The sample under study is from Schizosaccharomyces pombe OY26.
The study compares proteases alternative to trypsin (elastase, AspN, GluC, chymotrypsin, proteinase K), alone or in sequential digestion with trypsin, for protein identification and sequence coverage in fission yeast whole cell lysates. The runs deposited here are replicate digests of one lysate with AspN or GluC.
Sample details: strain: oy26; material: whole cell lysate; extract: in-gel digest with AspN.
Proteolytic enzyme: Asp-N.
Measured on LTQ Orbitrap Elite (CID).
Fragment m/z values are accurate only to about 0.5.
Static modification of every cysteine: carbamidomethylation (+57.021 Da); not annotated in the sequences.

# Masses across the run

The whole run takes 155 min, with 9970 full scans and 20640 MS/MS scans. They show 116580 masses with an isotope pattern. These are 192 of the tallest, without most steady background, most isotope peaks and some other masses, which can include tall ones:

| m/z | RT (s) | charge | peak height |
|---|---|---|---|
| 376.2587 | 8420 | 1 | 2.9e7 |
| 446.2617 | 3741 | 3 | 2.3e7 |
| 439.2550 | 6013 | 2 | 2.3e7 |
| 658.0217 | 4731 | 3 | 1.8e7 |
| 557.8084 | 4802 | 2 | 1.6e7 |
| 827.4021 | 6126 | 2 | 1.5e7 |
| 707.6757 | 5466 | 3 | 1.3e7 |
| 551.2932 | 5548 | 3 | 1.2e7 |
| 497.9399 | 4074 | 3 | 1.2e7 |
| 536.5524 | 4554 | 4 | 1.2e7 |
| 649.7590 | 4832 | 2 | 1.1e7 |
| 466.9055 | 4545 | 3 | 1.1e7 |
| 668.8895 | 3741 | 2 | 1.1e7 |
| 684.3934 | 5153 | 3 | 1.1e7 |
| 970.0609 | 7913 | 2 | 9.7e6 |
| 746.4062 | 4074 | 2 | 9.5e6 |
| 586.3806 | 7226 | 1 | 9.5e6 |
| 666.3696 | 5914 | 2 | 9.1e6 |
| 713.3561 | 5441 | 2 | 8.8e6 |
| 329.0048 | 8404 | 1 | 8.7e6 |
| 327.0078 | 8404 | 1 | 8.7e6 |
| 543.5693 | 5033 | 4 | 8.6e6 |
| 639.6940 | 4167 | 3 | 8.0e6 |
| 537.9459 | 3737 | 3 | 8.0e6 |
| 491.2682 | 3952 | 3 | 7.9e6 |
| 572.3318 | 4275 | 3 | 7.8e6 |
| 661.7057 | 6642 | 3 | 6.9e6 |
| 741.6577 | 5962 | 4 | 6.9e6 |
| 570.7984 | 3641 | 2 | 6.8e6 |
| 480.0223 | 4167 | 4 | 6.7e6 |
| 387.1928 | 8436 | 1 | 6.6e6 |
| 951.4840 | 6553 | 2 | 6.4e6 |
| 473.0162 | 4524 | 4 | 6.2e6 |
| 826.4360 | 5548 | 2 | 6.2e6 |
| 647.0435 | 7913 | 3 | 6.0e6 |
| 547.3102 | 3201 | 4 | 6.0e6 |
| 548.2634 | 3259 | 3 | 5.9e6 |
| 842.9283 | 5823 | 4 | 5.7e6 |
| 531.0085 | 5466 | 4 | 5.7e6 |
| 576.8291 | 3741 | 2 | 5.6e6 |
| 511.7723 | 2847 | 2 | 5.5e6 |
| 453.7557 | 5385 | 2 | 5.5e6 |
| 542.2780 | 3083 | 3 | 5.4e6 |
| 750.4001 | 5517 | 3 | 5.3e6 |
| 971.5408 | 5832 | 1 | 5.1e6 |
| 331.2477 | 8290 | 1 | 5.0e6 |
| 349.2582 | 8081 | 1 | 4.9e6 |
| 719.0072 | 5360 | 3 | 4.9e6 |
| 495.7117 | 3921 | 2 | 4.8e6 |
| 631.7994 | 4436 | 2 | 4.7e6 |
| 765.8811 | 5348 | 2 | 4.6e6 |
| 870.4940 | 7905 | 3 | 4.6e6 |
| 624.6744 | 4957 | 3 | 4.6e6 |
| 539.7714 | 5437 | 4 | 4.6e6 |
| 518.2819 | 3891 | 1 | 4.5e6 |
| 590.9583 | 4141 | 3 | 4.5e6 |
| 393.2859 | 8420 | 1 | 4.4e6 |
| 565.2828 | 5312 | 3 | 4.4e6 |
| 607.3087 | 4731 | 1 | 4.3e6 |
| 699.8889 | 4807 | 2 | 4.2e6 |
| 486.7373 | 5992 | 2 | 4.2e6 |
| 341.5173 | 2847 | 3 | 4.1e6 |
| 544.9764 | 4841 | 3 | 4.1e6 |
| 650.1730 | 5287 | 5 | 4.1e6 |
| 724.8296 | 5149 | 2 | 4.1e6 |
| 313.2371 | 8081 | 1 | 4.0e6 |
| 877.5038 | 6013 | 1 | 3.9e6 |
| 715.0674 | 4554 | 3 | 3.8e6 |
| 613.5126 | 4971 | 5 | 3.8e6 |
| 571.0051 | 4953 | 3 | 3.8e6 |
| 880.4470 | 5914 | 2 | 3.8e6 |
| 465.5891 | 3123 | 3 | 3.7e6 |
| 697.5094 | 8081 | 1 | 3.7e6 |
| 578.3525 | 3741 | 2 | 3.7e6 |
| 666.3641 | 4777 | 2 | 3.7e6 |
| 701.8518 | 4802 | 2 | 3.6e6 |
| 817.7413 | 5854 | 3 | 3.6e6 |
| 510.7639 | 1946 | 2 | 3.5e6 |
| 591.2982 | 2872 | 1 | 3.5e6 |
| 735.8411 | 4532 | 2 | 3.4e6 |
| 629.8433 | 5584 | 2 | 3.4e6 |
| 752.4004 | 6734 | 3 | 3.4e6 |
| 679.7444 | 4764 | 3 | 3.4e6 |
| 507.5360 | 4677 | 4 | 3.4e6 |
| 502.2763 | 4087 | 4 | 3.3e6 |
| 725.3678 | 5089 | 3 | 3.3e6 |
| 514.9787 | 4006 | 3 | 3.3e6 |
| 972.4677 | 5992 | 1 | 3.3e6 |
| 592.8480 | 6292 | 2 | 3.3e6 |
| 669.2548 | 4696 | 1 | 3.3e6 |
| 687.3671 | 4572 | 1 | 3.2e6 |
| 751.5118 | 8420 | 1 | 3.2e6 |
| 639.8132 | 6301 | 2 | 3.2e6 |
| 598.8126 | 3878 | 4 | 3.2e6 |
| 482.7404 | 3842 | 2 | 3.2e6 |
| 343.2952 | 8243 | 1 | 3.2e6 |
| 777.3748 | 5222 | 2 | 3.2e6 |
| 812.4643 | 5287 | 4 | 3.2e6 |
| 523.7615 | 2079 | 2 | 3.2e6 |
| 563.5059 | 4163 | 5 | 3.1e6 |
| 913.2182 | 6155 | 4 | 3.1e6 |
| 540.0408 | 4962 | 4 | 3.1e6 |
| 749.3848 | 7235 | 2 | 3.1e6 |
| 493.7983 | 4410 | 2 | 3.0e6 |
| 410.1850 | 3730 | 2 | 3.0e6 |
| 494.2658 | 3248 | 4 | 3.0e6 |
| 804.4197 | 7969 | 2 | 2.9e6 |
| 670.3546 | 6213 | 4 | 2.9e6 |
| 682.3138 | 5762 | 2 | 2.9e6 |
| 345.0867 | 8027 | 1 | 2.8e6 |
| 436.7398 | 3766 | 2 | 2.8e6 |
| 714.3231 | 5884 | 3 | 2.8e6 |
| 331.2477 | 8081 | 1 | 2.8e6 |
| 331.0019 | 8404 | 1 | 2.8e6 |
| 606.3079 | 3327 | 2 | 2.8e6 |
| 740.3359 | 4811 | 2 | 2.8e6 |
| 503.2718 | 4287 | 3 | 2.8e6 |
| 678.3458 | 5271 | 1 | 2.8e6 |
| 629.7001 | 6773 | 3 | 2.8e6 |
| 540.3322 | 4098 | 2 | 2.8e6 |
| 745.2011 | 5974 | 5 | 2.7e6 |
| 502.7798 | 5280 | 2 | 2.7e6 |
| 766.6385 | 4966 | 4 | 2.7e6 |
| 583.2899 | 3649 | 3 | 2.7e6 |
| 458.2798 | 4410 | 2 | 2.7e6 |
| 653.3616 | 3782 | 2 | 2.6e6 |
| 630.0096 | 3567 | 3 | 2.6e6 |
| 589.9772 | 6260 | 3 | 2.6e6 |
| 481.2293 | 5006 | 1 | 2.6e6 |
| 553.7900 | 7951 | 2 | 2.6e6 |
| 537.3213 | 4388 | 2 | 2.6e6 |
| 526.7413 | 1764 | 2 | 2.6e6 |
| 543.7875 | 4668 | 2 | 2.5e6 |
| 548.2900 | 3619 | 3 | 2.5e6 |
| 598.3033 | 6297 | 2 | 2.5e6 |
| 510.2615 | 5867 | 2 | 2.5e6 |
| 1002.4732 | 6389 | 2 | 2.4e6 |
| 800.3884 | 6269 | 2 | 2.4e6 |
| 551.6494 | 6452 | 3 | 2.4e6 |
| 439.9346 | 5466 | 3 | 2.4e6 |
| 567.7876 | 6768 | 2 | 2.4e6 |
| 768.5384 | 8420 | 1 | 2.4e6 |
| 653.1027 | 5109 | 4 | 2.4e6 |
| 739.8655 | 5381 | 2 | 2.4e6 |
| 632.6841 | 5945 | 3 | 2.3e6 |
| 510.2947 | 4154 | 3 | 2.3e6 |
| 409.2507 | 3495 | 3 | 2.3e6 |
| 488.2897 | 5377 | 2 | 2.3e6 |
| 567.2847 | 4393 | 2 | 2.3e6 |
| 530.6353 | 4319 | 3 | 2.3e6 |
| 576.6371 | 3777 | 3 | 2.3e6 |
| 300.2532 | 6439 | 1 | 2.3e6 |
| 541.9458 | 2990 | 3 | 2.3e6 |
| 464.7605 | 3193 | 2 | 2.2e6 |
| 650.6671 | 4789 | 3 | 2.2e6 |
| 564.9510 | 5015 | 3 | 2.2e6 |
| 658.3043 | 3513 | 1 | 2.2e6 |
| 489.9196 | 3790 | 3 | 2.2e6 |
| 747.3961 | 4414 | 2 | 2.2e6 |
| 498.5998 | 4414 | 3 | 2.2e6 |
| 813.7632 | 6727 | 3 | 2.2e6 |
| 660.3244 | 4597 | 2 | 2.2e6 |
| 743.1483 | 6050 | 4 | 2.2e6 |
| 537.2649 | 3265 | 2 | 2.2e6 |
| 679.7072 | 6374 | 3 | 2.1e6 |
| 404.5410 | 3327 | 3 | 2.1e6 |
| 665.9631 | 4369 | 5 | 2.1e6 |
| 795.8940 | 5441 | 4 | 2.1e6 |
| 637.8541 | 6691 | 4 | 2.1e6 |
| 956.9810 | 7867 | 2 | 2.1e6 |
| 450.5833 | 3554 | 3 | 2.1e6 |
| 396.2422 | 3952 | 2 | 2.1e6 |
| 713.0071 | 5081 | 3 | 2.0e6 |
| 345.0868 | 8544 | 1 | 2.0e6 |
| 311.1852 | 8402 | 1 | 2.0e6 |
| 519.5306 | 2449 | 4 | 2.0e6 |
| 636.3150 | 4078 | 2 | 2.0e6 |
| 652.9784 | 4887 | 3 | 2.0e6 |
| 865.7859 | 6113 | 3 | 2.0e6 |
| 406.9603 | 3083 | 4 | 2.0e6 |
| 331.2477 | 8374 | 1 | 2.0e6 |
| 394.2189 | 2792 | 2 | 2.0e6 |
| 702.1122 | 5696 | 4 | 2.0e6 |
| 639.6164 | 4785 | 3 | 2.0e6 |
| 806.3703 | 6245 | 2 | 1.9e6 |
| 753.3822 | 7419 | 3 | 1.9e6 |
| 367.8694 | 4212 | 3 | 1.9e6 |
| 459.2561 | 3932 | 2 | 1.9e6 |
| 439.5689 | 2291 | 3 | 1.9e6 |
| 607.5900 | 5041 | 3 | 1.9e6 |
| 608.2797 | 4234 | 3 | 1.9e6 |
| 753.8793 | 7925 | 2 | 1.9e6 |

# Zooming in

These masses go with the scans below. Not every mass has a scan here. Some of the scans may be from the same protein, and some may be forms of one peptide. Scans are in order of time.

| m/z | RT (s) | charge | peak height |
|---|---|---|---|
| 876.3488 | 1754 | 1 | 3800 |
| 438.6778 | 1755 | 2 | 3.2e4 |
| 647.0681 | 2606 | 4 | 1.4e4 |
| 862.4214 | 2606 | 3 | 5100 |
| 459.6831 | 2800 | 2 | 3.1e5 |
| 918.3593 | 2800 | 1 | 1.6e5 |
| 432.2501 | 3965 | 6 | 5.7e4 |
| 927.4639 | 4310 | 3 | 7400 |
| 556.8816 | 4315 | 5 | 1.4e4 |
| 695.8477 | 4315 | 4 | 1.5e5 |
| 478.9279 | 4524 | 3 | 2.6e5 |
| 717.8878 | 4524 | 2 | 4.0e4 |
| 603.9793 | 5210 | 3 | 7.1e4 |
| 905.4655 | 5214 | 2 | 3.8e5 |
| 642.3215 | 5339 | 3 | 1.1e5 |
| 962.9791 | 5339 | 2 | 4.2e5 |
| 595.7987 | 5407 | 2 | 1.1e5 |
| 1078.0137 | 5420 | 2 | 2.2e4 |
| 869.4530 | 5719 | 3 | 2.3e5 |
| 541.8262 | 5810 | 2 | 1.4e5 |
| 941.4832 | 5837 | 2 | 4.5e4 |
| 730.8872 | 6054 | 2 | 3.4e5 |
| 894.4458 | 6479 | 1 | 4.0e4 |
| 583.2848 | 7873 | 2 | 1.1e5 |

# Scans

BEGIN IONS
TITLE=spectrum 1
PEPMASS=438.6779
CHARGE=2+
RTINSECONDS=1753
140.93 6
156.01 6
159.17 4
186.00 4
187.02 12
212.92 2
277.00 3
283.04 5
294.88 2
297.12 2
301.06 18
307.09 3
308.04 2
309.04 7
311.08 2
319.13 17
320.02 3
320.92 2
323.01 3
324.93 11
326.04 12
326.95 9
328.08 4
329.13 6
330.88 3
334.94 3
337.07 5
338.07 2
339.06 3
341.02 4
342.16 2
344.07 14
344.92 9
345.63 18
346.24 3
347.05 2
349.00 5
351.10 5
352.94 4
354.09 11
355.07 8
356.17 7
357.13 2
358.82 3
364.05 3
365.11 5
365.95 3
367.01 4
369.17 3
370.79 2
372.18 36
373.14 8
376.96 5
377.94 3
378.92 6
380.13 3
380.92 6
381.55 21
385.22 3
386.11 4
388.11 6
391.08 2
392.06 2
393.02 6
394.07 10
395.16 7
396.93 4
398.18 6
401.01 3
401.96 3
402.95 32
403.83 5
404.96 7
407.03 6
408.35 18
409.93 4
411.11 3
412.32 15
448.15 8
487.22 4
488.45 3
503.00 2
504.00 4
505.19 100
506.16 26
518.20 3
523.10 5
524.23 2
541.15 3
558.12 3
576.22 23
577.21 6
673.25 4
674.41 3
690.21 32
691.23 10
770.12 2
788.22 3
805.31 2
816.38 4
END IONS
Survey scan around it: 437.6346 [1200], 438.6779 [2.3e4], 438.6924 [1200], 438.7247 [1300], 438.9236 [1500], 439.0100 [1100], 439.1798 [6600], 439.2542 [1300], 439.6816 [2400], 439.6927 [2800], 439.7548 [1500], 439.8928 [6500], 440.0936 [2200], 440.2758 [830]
Annotation:
156.01: y1 +H
319.13: y2 +Y
448.15: y3 +E
505.19: y4 +G
576.22: y5 +A
690.21: y6 +N
345.63: y6^2
805.31: y7 +D
402.95: y7^2
187.02: b2 +AD
301.06: b3 +N
372.18: b4 +A
673.25: y6-17
788.22: y7-17
283.04: b3-18
354.09: b4-18
541.15: b6-17
373.14: b4 iso1
506.16: y4 iso1
577.21: y5 iso1
691.23: y6 iso1
Interpretation: ADNAGEYH
Probability: 0.99
Other candidates: none found
Protein: Plasma membrane ATPase 1 (pma1, P09627)

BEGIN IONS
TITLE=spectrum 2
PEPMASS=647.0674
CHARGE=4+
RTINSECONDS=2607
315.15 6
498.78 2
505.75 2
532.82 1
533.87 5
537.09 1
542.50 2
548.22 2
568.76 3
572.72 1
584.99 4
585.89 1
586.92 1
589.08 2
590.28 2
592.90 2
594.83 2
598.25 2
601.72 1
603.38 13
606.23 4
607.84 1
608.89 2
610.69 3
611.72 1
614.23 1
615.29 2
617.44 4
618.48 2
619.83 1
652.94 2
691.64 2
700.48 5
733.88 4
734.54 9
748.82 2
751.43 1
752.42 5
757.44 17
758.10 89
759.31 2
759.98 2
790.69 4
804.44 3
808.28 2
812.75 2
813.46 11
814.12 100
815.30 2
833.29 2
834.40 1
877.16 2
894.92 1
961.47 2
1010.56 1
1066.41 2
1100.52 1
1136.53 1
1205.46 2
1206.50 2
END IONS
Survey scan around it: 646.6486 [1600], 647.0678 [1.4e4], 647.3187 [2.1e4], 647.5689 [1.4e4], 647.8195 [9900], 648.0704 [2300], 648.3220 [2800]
Annotation:
315.15: y3 +PAQ
833.29: y9
790.69: y16^2
757.44: y22^3
603.38: b11^2
700.48: b13^2 +PP
748.82: b14^2 +P
758.10: b22^3
814.12: b24^3 +PA
834.40: y9 iso1
Interpretation: DAEKHAPEQQAPPPQQPAHAAAPAQ
Probability: 0.90
Other candidates: none found
Protein: Plasma membrane ATPase 1 (pma1, P09627)

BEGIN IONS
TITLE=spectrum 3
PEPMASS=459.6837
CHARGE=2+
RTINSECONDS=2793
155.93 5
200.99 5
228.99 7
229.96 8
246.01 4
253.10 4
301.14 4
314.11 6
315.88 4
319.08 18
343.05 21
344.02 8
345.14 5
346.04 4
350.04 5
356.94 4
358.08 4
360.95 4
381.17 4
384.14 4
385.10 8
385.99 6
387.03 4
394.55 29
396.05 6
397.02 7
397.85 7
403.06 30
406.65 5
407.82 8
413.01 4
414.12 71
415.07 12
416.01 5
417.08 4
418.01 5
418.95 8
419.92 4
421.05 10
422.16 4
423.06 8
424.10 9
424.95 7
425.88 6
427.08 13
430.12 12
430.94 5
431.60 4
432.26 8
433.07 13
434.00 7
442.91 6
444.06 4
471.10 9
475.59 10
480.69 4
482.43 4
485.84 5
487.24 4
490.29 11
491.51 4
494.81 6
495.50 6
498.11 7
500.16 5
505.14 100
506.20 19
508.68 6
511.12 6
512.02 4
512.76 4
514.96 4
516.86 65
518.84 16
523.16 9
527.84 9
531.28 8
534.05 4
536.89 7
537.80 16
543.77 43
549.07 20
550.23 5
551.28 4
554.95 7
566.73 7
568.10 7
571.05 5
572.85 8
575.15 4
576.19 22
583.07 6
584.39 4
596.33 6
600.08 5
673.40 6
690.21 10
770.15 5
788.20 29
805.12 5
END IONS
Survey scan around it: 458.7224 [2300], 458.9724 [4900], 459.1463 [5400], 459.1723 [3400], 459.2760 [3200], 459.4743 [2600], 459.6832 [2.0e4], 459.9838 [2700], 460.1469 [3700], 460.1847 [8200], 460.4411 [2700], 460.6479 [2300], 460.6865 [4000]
Compared with scan 1, this peptide measures about 42.01 Da heavier. Recurring here: scan 1's y1, y2, y4, y5, y6 and y7^2. Moved by the same mass: scan 1's b2 to 228.99, b3 to 343.05, b4 to 414.12.
Annotation:
155.93: y1 +H
319.08: y2 +Y
505.14: y4 +GE
576.19: y5 +A
690.21: y6 +N
403.06: y7^2 +D
228.99: b2 +[Acetyl]-AD
343.05: b3 +N
414.12: b4 +A
471.10: b5 +G
600.08: b6 +E
430.12: y3-18
788.20: y7-17
396.05: b4-18
200.99: a2
415.07: b4 iso1
506.20: y4 iso1
Interpretation: [Acetyl]-ADNAGEYH
Probability: 0.99
Other candidates: none found
Protein: Plasma membrane ATPase 1 (pma1, P09627)

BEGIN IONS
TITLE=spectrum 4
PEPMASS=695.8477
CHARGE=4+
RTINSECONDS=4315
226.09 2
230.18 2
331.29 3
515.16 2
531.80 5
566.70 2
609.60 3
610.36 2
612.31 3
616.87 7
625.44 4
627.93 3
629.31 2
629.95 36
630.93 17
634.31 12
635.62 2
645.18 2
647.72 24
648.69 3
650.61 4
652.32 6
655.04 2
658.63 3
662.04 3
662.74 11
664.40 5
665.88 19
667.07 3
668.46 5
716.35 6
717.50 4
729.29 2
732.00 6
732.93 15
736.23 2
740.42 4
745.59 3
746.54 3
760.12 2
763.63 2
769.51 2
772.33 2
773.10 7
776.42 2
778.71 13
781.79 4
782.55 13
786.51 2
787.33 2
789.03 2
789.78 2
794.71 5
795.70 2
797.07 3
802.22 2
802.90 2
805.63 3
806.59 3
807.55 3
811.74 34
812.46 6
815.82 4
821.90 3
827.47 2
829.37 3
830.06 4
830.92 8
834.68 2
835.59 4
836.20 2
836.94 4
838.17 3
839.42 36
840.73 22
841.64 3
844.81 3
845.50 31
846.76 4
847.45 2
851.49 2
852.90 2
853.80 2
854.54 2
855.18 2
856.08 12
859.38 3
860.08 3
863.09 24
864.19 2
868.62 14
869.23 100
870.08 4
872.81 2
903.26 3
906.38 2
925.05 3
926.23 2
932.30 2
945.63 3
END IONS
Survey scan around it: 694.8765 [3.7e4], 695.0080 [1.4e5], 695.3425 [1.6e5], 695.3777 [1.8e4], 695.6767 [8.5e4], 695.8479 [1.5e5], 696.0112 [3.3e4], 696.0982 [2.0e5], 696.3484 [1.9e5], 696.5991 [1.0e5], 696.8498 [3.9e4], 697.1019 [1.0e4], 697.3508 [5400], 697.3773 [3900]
Annotation:
716.35: b6
778.71: b22^3
811.74: b23^3 +V
845.50: b24^3 +T
869.23: b25^3 +A
717.50: b6 iso1
Interpretation: DKHYGDPTFASSGVKRGEGLMVVTATG
Probability: 0.90
Other candidates: none found
Protein: Plasma membrane ATPase 1 (pma1, P09627)

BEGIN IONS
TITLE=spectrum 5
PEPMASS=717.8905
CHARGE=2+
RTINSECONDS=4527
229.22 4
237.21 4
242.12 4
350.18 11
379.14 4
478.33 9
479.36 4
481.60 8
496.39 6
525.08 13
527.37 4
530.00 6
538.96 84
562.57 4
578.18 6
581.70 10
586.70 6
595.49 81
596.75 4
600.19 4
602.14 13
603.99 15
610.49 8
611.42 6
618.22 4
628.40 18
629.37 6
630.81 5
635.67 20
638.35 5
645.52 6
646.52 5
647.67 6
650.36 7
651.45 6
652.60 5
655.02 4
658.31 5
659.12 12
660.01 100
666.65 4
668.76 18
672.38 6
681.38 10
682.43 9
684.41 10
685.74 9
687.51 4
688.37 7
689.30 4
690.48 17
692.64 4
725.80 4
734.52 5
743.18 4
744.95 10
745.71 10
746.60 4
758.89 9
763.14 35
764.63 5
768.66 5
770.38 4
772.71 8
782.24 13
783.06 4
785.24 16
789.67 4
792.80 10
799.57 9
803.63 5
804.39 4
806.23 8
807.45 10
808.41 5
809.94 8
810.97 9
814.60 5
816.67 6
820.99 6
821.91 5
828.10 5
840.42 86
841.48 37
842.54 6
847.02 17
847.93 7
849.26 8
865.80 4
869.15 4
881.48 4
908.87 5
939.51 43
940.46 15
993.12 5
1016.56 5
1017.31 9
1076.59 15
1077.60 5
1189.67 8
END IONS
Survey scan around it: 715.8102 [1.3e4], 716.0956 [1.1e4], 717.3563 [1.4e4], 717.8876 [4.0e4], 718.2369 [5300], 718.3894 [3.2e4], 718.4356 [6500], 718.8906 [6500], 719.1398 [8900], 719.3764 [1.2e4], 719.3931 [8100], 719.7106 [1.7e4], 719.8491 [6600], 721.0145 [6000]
Annotation:
496.39: y4
807.45: y7 +PDV
527.37: b5
628.40: b6 +T
840.42: b8 +PD
939.51: b9 +V
1076.59: b10 +H
538.96: b10^2
1189.67: b11 +L
229.22: y2-17
478.33: y4-18
595.49: y5 or b11^2
629.37: b6 iso1
808.41: y7 iso1
841.48: b8 iso1
940.46: b9 iso1
1077.60: b10 iso1
Interpretation: DGRVVTPDVHLQV
Probability: 0.99
Other candidates: none found
Protein: Plasma membrane ATPase 1 (pma1, P09627)

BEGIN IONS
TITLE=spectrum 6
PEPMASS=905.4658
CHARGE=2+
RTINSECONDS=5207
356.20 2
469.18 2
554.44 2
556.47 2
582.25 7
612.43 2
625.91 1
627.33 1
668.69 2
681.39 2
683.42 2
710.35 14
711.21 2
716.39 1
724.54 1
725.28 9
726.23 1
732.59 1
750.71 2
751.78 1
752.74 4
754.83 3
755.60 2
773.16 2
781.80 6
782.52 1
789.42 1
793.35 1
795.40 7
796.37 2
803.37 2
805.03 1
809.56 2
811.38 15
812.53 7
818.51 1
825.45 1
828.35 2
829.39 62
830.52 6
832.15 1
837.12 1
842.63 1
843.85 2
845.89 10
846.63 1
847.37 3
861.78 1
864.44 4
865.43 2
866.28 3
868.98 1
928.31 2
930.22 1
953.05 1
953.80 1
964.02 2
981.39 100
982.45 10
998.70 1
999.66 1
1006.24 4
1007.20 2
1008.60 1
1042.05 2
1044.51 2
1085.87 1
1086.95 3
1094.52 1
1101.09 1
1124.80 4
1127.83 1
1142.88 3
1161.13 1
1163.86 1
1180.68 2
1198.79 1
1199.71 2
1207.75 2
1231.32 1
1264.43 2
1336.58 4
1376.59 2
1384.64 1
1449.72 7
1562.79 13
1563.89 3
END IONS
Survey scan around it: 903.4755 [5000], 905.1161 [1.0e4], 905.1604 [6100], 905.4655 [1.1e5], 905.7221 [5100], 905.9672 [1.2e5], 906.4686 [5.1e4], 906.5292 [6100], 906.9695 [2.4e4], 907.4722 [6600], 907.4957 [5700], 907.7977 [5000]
Annotation:
829.39: y7
612.43: b7
683.42: b8 +A
811.38: b9 +K
981.39: b11 +AV
1336.58: b14 +PEE
1449.72: b15 +L
725.28: b15^2
1562.79: b16 +L
845.89: b17^2 +Q
803.37: y16-18^2
864.44: b10-18
830.52: y7 iso1
1563.89: b16 iso1
Interpretation: DAPAAGEAKAVPEELLQT
Probability: 0.99
Other candidates: none found
Protein: Plasma membrane ATPase 1 (pma1, P09627)

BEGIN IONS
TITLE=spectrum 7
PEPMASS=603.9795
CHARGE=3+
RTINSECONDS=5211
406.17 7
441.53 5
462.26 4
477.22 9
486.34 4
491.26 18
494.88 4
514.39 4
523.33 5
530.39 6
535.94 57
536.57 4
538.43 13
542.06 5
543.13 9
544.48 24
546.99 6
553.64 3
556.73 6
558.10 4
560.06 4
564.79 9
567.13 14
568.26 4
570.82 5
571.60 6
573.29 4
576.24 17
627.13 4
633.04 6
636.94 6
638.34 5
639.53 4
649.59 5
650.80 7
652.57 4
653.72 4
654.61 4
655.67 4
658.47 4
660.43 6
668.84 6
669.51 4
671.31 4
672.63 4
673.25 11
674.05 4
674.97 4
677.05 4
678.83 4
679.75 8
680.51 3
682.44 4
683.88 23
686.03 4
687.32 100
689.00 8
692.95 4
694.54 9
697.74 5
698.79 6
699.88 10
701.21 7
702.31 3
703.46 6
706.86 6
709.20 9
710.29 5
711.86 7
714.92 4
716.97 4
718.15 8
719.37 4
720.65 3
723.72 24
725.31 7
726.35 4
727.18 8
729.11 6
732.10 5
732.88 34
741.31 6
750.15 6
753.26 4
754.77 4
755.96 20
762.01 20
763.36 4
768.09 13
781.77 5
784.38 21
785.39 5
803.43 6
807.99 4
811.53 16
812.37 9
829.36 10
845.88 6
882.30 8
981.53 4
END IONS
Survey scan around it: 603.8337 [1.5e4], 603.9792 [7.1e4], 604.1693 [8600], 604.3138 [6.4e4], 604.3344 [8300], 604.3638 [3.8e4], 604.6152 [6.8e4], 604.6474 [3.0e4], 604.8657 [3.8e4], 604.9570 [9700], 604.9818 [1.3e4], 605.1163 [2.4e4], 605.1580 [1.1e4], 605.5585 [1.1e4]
Annotation:
829.36: y7
564.79: y10^2 +KAV
882.30: b10
491.26: b11^2 +V
811.53: b9 or y7-18
Interpretation: DAPAAGEAKAVPEELLQT
Probability: 0.99
Other candidates: none found
Protein: Plasma membrane ATPase 1 (pma1, P09627)

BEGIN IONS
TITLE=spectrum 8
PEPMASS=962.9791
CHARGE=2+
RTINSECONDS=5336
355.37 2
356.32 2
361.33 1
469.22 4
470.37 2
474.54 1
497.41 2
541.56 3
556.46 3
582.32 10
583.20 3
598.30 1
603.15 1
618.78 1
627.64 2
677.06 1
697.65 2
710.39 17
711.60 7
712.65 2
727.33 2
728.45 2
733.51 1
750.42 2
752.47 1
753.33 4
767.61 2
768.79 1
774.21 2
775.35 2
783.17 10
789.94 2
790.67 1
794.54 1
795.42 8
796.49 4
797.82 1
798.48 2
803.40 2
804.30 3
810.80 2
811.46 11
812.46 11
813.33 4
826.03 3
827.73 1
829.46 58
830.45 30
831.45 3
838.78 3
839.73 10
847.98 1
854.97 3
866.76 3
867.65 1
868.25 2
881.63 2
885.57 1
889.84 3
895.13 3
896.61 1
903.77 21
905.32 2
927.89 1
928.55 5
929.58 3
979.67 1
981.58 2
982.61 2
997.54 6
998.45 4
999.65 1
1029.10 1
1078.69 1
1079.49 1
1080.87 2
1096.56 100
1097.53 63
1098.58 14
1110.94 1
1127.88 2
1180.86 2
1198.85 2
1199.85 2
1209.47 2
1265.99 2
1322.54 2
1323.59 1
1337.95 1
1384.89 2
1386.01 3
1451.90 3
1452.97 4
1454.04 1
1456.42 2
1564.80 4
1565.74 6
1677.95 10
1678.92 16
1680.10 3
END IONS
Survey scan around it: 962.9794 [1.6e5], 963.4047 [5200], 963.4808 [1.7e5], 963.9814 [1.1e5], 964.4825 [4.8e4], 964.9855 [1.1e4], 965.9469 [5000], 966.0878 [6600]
Relative to scan 6, this peptide measures about 115.03 Da heavier. Shared peaks include that scan's y7. Moved by the same mass, divided by the ion's charge: scan 6's b8 to 798.48 (b9 here), b11 to 1096.56 (b12 here), b14 to 1451.90 (b15 here), b15 to 1564.80 (b16 here), b15^2 to 783.17 (b16^2 here).
Annotation:
829.46: y7
928.55: y8 +V
798.48: b9
997.54: b11 +KA
1096.56: b12 +V
1451.90: b15 +PEE
1564.80: b16 +L
783.17: b16^2
903.77: b18^2 +LQ
811.46: y7-18
981.58: y9-18
710.39: b8-17
812.46: y7-17 or y16^2
1677.95: b17 or y17-17
830.45: y7 iso1
929.58: y8 iso1
998.45: b11 iso1
1097.53: b12 iso1
Interpretation: DDAPAAGEAKAVPEELLQT
Probability: 0.99
Other candidates: none found
Protein: Plasma membrane ATPase 1 (pma1, P09627)

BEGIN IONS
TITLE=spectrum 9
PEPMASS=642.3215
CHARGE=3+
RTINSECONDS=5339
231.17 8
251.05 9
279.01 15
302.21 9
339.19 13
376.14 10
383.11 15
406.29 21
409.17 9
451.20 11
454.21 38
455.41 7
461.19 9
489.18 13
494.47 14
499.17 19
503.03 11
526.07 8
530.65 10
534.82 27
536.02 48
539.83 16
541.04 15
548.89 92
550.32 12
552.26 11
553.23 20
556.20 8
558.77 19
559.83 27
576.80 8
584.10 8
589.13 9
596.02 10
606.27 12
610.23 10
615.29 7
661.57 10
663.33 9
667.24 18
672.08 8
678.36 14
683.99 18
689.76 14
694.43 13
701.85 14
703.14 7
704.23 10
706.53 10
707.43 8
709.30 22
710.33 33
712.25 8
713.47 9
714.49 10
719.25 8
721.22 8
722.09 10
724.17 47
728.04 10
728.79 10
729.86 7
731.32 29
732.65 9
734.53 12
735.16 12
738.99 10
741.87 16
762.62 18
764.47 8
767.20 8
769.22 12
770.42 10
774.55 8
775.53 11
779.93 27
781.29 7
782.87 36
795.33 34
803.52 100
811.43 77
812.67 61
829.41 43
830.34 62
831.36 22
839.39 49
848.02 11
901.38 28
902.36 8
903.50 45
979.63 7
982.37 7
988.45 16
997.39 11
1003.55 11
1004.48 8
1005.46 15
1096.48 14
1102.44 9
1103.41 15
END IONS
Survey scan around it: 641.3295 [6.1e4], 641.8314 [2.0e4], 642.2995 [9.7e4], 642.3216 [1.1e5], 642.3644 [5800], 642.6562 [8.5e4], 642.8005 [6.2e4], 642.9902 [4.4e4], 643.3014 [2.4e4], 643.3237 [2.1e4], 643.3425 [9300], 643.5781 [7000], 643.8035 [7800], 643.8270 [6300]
Same neutral mass as scan 8, in a different charge state and at about the same time. Shared peaks include that scan's b11, b12, b16^2, b18^2 and y7.
Annotation:
829.41: y7
848.02: y17^2
302.21: b3 +DDA
997.39: b11
499.17: b11^2
1096.48: b12 +V
548.89: b12^2
782.87: b16^2
839.39: b17^2 +L
903.50: b18^2 +Q
709.30: b8-18
231.17: b2 or y2-17
Interpretation: DDAPAAGEAKAVPEELLQT
Probability: 0.99
Other candidates: none found
Protein: Plasma membrane ATPase 1 (pma1, P09627)

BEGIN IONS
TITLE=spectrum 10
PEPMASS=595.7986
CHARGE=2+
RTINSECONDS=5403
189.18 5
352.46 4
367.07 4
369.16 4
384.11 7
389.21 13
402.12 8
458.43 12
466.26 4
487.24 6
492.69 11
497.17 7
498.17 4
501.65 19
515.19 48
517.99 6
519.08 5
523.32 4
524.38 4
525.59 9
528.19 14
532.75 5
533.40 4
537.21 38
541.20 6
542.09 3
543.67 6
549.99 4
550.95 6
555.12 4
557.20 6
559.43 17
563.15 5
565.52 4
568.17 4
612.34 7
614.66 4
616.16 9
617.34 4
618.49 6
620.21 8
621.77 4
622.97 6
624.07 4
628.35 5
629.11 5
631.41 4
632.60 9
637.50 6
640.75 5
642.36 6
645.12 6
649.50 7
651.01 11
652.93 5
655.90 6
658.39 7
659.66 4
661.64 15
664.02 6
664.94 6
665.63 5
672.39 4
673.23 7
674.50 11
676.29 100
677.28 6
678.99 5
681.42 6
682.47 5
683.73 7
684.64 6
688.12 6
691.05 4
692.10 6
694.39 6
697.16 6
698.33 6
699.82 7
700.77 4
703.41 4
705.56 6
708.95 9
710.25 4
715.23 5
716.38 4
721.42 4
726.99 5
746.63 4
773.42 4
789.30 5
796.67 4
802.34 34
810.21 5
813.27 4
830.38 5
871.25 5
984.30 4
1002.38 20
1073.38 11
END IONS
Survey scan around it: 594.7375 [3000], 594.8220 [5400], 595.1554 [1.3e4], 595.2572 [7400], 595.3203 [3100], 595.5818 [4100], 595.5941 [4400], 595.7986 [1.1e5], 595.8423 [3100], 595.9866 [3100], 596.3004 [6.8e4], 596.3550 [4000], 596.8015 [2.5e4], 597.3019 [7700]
Annotation:
189.18: y2 +AV
389.21: y4 +SL
676.29: y7 +TGE
789.30: y8 +I
402.12: b4
515.19: b5 +I
616.16: b6 +T
673.23: b7 +G
802.34: b8 +E
1002.38: b10 +SL
1073.38: b11 +A
557.20: y6-18
384.11: b4-18
497.17: b5-18
487.24: a5
617.34: b6 iso1
677.28: y7 iso1
Interpretation: DQSAITGESLAV
Probability: 0.99
Other candidates: none found
Protein: Plasma membrane ATPase 1 (pma1, P09627) (or a close relative)

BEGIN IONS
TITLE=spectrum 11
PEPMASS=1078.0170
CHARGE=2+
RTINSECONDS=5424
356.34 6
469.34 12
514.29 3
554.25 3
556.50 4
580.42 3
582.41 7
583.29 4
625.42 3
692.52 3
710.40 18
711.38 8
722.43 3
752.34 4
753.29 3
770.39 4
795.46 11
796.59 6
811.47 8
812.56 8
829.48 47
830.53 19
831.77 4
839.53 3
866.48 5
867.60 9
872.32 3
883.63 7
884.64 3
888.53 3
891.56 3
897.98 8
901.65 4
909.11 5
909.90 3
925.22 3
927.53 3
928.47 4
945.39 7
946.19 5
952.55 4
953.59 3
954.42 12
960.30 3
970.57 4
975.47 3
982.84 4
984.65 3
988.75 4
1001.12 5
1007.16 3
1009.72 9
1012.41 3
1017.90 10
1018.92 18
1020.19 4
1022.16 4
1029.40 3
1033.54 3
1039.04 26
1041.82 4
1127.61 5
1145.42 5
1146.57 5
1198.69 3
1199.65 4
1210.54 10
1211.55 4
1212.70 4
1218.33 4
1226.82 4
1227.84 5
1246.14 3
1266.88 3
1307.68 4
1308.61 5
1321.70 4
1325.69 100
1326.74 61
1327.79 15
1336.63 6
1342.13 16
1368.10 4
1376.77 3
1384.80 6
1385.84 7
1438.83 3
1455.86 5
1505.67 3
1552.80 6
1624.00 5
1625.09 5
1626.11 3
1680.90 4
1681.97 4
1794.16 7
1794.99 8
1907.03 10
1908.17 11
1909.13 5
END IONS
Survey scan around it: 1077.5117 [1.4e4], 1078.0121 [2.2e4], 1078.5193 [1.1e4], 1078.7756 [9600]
Annotation:
829.48: y7
1384.80: y13
1455.86: y14 +A
1624.00: y16 +PA
770.39: b8
1325.69: b14
1680.90: b17 +PEE
1907.03: b19 +LL
811.47: y7-18
1438.83: y14-17
514.29: b5-17
752.34: b8-18
1307.68: b14-18
1308.61: b14-17
812.56: y16^2 or y7-17
954.42: b19^2 or y19-18^2
830.53: y7 iso1
1326.74: b14 iso1
1625.09: y16 iso1
1681.97: b17 iso1
1908.17: b19 iso1
Interpretation: DNDDAPAAGEAKAVPEELLQT via the M+1 peak
Probability: 0.99
Other candidates: none found
Protein: Plasma membrane ATPase 1 (pma1, P09627)

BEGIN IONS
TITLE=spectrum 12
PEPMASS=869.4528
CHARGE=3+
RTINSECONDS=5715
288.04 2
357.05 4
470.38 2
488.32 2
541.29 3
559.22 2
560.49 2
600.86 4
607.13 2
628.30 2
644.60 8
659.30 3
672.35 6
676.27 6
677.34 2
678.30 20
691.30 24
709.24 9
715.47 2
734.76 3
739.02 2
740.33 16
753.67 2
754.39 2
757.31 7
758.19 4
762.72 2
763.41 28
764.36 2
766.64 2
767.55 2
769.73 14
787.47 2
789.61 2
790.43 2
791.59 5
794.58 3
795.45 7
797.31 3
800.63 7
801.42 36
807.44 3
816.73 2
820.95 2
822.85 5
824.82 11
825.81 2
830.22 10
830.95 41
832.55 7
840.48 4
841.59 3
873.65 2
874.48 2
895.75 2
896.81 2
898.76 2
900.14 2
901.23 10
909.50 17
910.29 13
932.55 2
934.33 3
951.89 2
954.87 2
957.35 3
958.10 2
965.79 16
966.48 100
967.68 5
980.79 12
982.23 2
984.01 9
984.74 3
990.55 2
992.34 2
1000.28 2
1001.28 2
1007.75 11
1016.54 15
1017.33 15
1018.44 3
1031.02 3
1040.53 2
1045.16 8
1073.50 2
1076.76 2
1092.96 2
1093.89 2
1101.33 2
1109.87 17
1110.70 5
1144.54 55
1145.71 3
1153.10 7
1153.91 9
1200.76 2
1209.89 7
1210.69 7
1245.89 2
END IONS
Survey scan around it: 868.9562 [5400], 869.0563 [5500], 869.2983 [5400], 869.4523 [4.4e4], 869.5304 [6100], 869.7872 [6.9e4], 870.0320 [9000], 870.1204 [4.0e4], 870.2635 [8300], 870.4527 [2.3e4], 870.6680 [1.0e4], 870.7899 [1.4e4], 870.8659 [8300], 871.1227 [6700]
Annotation:
676.27: y7
789.61: y8 +I
1040.53: y20^2
628.30: b6
840.48: b8 +PD
709.24: b13^2
766.64: b14^2 +D
909.50: b17^2 +QSA
966.48: b18^2 +I
644.60: b18^3
1016.54: b19^2 +T
678.30: b19^3
1045.16: b20^2 +G
1109.87: b21^2 +E
740.33: b21^3
1153.10: b22^2 +S
1007.75: b19-18^2
1144.54: b22-18^2 or b22-17^2
677.34: y7 iso1
841.59: b8 iso1
Interpretation: DGRVVTPDVHLQVDQSAITGESLAV
Probability: 0.99
Other candidates: none found
Protein: Plasma membrane ATPase 1 (pma1, P09627)

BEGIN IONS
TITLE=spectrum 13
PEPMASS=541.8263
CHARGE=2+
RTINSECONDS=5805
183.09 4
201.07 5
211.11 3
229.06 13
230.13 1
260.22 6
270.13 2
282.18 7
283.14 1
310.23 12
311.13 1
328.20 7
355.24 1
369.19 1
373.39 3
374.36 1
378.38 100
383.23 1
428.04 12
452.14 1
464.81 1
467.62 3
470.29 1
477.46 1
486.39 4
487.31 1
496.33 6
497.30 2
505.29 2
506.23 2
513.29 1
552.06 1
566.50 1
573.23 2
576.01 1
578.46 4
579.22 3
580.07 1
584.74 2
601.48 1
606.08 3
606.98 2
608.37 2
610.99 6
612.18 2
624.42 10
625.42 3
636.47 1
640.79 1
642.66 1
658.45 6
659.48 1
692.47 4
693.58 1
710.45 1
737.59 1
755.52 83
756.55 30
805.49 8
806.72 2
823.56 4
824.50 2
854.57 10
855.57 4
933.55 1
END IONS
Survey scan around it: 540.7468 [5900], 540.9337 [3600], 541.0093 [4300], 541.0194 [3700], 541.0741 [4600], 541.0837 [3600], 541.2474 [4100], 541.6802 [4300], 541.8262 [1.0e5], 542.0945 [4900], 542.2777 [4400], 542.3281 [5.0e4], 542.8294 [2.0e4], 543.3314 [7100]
Annotation:
260.22: y2 +KL
373.39: y3 +L
486.39: y4 +I
658.45: y6 +GD
755.52: y7 +P
378.38: y7^2
854.57: y8 +V
428.04: y8^2
229.06: b2 +EV
328.20: b3 +V
823.56: b8
211.11: b2-18
310.23: b3-18
692.47: b7-18
805.49: b8-18
201.07: a2
374.36: y3 iso1
487.31: y4 iso1
659.48: y6 iso1
693.58: b7-18 iso1
756.55: y7 iso1
824.50: b8 iso1
855.57: y8 iso1
Interpretation: EVVPGDILKL
Probability: 0.99
Other candidates: none found
Protein: Plasma membrane ATPase 1 (pma1, P09627)

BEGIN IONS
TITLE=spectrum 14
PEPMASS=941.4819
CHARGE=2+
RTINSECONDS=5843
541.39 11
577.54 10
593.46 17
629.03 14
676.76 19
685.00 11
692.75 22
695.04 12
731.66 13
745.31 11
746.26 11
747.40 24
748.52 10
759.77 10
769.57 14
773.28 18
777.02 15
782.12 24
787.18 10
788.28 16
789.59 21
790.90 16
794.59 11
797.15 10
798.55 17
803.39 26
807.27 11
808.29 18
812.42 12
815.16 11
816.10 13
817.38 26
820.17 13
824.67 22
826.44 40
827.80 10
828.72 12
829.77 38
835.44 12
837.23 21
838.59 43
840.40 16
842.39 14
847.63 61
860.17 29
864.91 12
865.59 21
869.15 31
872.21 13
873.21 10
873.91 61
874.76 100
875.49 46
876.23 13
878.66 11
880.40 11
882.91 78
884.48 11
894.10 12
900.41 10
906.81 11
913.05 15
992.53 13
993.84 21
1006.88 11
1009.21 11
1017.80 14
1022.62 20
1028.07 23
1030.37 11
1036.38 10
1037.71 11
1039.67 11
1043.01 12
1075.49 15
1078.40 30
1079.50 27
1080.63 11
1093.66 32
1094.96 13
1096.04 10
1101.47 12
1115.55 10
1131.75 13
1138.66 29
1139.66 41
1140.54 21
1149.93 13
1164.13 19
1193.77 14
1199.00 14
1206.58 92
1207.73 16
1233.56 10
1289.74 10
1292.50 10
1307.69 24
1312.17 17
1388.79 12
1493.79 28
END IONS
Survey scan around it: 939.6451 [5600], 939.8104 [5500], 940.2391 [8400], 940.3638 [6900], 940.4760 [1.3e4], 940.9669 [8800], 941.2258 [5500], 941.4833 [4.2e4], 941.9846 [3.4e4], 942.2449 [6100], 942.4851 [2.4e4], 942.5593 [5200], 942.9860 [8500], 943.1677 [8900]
Relative to scan 10, the neutral mass is about 691.37 Da heavier. The peaks in common include scan 10's y8. Shifted by that mass: that scan's b4 to 1093.66 (b10 here), b5 to 1206.58 (b11 here), b6 to 1307.69 (b12 here), b8 to 1493.79 (b14 here).
Annotation:
789.59: y8
1289.74: y13
593.46: b5
807.27: b7 +VD
1022.62: b9 +QS
1093.66: b10 +A
1206.58: b11 +I
1307.69: b12 +T
1493.79: b14 +GE
847.63: b16^2 +SL
882.91: b17^2 +A
1075.49: y11 or b10-18
1207.73: b11 iso1
Interpretation: DVHLQVDQSAITGESLAV
Probability: 0.98
Other candidates: none found
Protein: Plasma membrane ATPase 1 (pma1, P09627)

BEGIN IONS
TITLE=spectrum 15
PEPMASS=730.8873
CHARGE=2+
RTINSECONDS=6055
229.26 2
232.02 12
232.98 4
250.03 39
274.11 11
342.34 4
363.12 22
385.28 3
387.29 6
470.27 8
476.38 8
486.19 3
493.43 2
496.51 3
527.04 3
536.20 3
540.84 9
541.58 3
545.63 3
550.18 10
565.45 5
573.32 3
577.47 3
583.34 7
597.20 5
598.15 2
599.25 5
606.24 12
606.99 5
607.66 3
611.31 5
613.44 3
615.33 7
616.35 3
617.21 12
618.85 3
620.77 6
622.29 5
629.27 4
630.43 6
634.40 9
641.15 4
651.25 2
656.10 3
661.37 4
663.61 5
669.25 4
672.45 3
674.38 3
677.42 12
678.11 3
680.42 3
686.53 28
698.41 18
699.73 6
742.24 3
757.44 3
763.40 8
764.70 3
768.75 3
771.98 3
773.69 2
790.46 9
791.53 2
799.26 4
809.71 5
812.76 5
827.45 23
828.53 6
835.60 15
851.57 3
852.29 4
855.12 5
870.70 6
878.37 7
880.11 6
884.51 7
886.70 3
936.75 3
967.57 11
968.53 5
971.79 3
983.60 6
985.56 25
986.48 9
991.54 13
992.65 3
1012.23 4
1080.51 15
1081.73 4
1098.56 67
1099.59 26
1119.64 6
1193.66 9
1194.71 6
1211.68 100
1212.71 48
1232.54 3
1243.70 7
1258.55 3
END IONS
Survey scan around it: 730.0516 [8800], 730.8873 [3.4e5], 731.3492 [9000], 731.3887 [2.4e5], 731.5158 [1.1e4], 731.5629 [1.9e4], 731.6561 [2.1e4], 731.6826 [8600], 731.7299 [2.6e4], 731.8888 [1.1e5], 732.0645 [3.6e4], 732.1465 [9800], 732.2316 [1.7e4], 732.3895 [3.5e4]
Annotation:
250.03: y2 +CA
363.12: y3 +I
476.38: y4 +I
634.40: y6 +GT
763.40: y7 +E
878.37: y8 +D
991.54: y9 +L
1119.64: y10 +K
229.26: b2 +DI
342.34: b3 +L
470.27: b4 +K
583.34: b5 +L
698.41: b6 +D
827.45: b7 +E
884.51: b8 +G
985.56: b9 +T
1098.56: b10 +I
1211.68: b11 +I
686.53: b12^2 +C
232.02: y2-18
565.45: b5-18
680.42: b6-18
967.57: b9-18
1080.51: b10-18
1193.66: b11-18
828.53: b7 iso1
986.48: b9 iso1
992.65: y9 iso1
1099.59: b10 iso1
1212.71: b11 iso1
Interpretation: DILKLDEGTIICA
Probability: 0.99
Other candidates: none found
Protein: Plasma membrane ATPase 1 (pma1, P09627)

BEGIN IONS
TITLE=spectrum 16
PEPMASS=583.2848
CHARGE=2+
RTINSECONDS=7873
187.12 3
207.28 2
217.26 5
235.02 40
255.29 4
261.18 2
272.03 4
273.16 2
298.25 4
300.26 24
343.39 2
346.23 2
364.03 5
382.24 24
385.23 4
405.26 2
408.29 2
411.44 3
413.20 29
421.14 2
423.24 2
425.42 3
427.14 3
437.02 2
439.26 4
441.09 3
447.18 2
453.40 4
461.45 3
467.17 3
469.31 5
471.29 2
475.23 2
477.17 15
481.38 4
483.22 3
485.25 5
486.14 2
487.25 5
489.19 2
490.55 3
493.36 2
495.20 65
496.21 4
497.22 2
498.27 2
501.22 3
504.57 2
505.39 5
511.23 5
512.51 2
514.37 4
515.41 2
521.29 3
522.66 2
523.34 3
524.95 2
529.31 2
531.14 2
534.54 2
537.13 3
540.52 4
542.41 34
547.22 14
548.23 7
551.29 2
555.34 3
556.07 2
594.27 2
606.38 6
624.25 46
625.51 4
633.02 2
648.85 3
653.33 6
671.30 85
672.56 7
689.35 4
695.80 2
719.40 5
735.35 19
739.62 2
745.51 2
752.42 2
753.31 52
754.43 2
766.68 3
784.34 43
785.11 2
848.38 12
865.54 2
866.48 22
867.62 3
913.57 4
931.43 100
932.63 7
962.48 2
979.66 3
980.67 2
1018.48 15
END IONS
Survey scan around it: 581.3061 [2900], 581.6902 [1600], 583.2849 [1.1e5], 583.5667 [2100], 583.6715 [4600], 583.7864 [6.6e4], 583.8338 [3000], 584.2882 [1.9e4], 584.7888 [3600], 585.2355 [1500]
Annotation:
235.02: y2 +SE
382.24: y3 +F
495.20: y4 +L
624.25: y5 +E
753.31: y6 +E
866.48: y7 +I
187.12: b2 +DA
300.26: b3 +L
413.20: b4 +I
542.41: b5 +E
671.30: b6 +E
784.34: b7 +L
931.43: b8 +F
1018.48: b9 +S
477.17: y4-18
735.35: y6-18
848.38: y7-18
653.33: b6-18
385.23: a4
496.21: y4 iso1
754.43: y6 iso1
867.62: y7 iso1
Interpretation: DALIEELFSE
Probability: 0.99
Other candidates: none found
Protein: Plasma membrane ATPase 1 (pma1, P09627)

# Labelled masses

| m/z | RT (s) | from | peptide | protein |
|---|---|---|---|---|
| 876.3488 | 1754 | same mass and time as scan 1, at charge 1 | ADNAGEYH | pma1 |
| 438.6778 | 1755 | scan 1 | ADNAGEYH | pma1 |
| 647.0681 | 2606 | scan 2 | DAEKHAPEQQAPPPQQPAHAAAPAQ | pma1 |
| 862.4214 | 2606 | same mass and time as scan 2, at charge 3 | DAEKHAPEQQAPPPQQPAHAAAPAQ | pma1 |
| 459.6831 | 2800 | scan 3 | [Acetyl]-ADNAGEYH | pma1 |
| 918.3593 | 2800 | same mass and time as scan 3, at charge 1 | [Acetyl]-ADNAGEYH | pma1 |
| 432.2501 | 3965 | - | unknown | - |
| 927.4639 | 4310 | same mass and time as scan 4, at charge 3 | DKHYGDPTFASSGVKRGEGLMVVTATG | pma1 |
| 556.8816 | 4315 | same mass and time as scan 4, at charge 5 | DKHYGDPTFASSGVKRGEGLMVVTATG | pma1 |
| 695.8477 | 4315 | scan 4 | DKHYGDPTFASSGVKRGEGLMVVTATG | pma1 |
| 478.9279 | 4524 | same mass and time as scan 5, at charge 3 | DGRVVTPDVHLQV | pma1 |
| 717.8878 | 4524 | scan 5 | DGRVVTPDVHLQV | pma1 |
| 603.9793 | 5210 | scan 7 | DAPAAGEAKAVPEELLQT | pma1 |
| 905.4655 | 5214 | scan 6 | DAPAAGEAKAVPEELLQT | pma1 |
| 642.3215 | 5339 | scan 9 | DDAPAAGEAKAVPEELLQT | pma1 |
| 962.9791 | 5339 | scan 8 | DDAPAAGEAKAVPEELLQT | pma1 |
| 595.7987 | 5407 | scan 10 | DQSAITGESLAV | pma1 (or a close relative) |
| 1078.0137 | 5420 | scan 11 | DNDDAPAAGEAKAVPEELLQT via the M+1 peak | pma1 |
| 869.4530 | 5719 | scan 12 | DGRVVTPDVHLQVDQSAITGESLAV | pma1 |
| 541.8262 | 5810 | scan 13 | EVVPGDILKL | pma1 |
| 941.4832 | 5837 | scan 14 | DVHLQVDQSAITGESLAV | pma1 |
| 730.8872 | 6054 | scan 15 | DILKLDEGTIICA | pma1 |
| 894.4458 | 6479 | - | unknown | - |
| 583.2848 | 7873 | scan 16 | DALIEELFSE | pma1 |

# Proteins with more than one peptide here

- Scans 1, 2, 3, 4, 5, 6, 7, 8, 9, 10, 11, 12, 13, 14, 15 and 16: 13 peptides of Plasma membrane ATPase 1 (pma1, P09627). These scans cover residues 2-34, 43-52, 60-80 and 193-262 of its 919 residues. 1 of the peptides could also come from a close relative.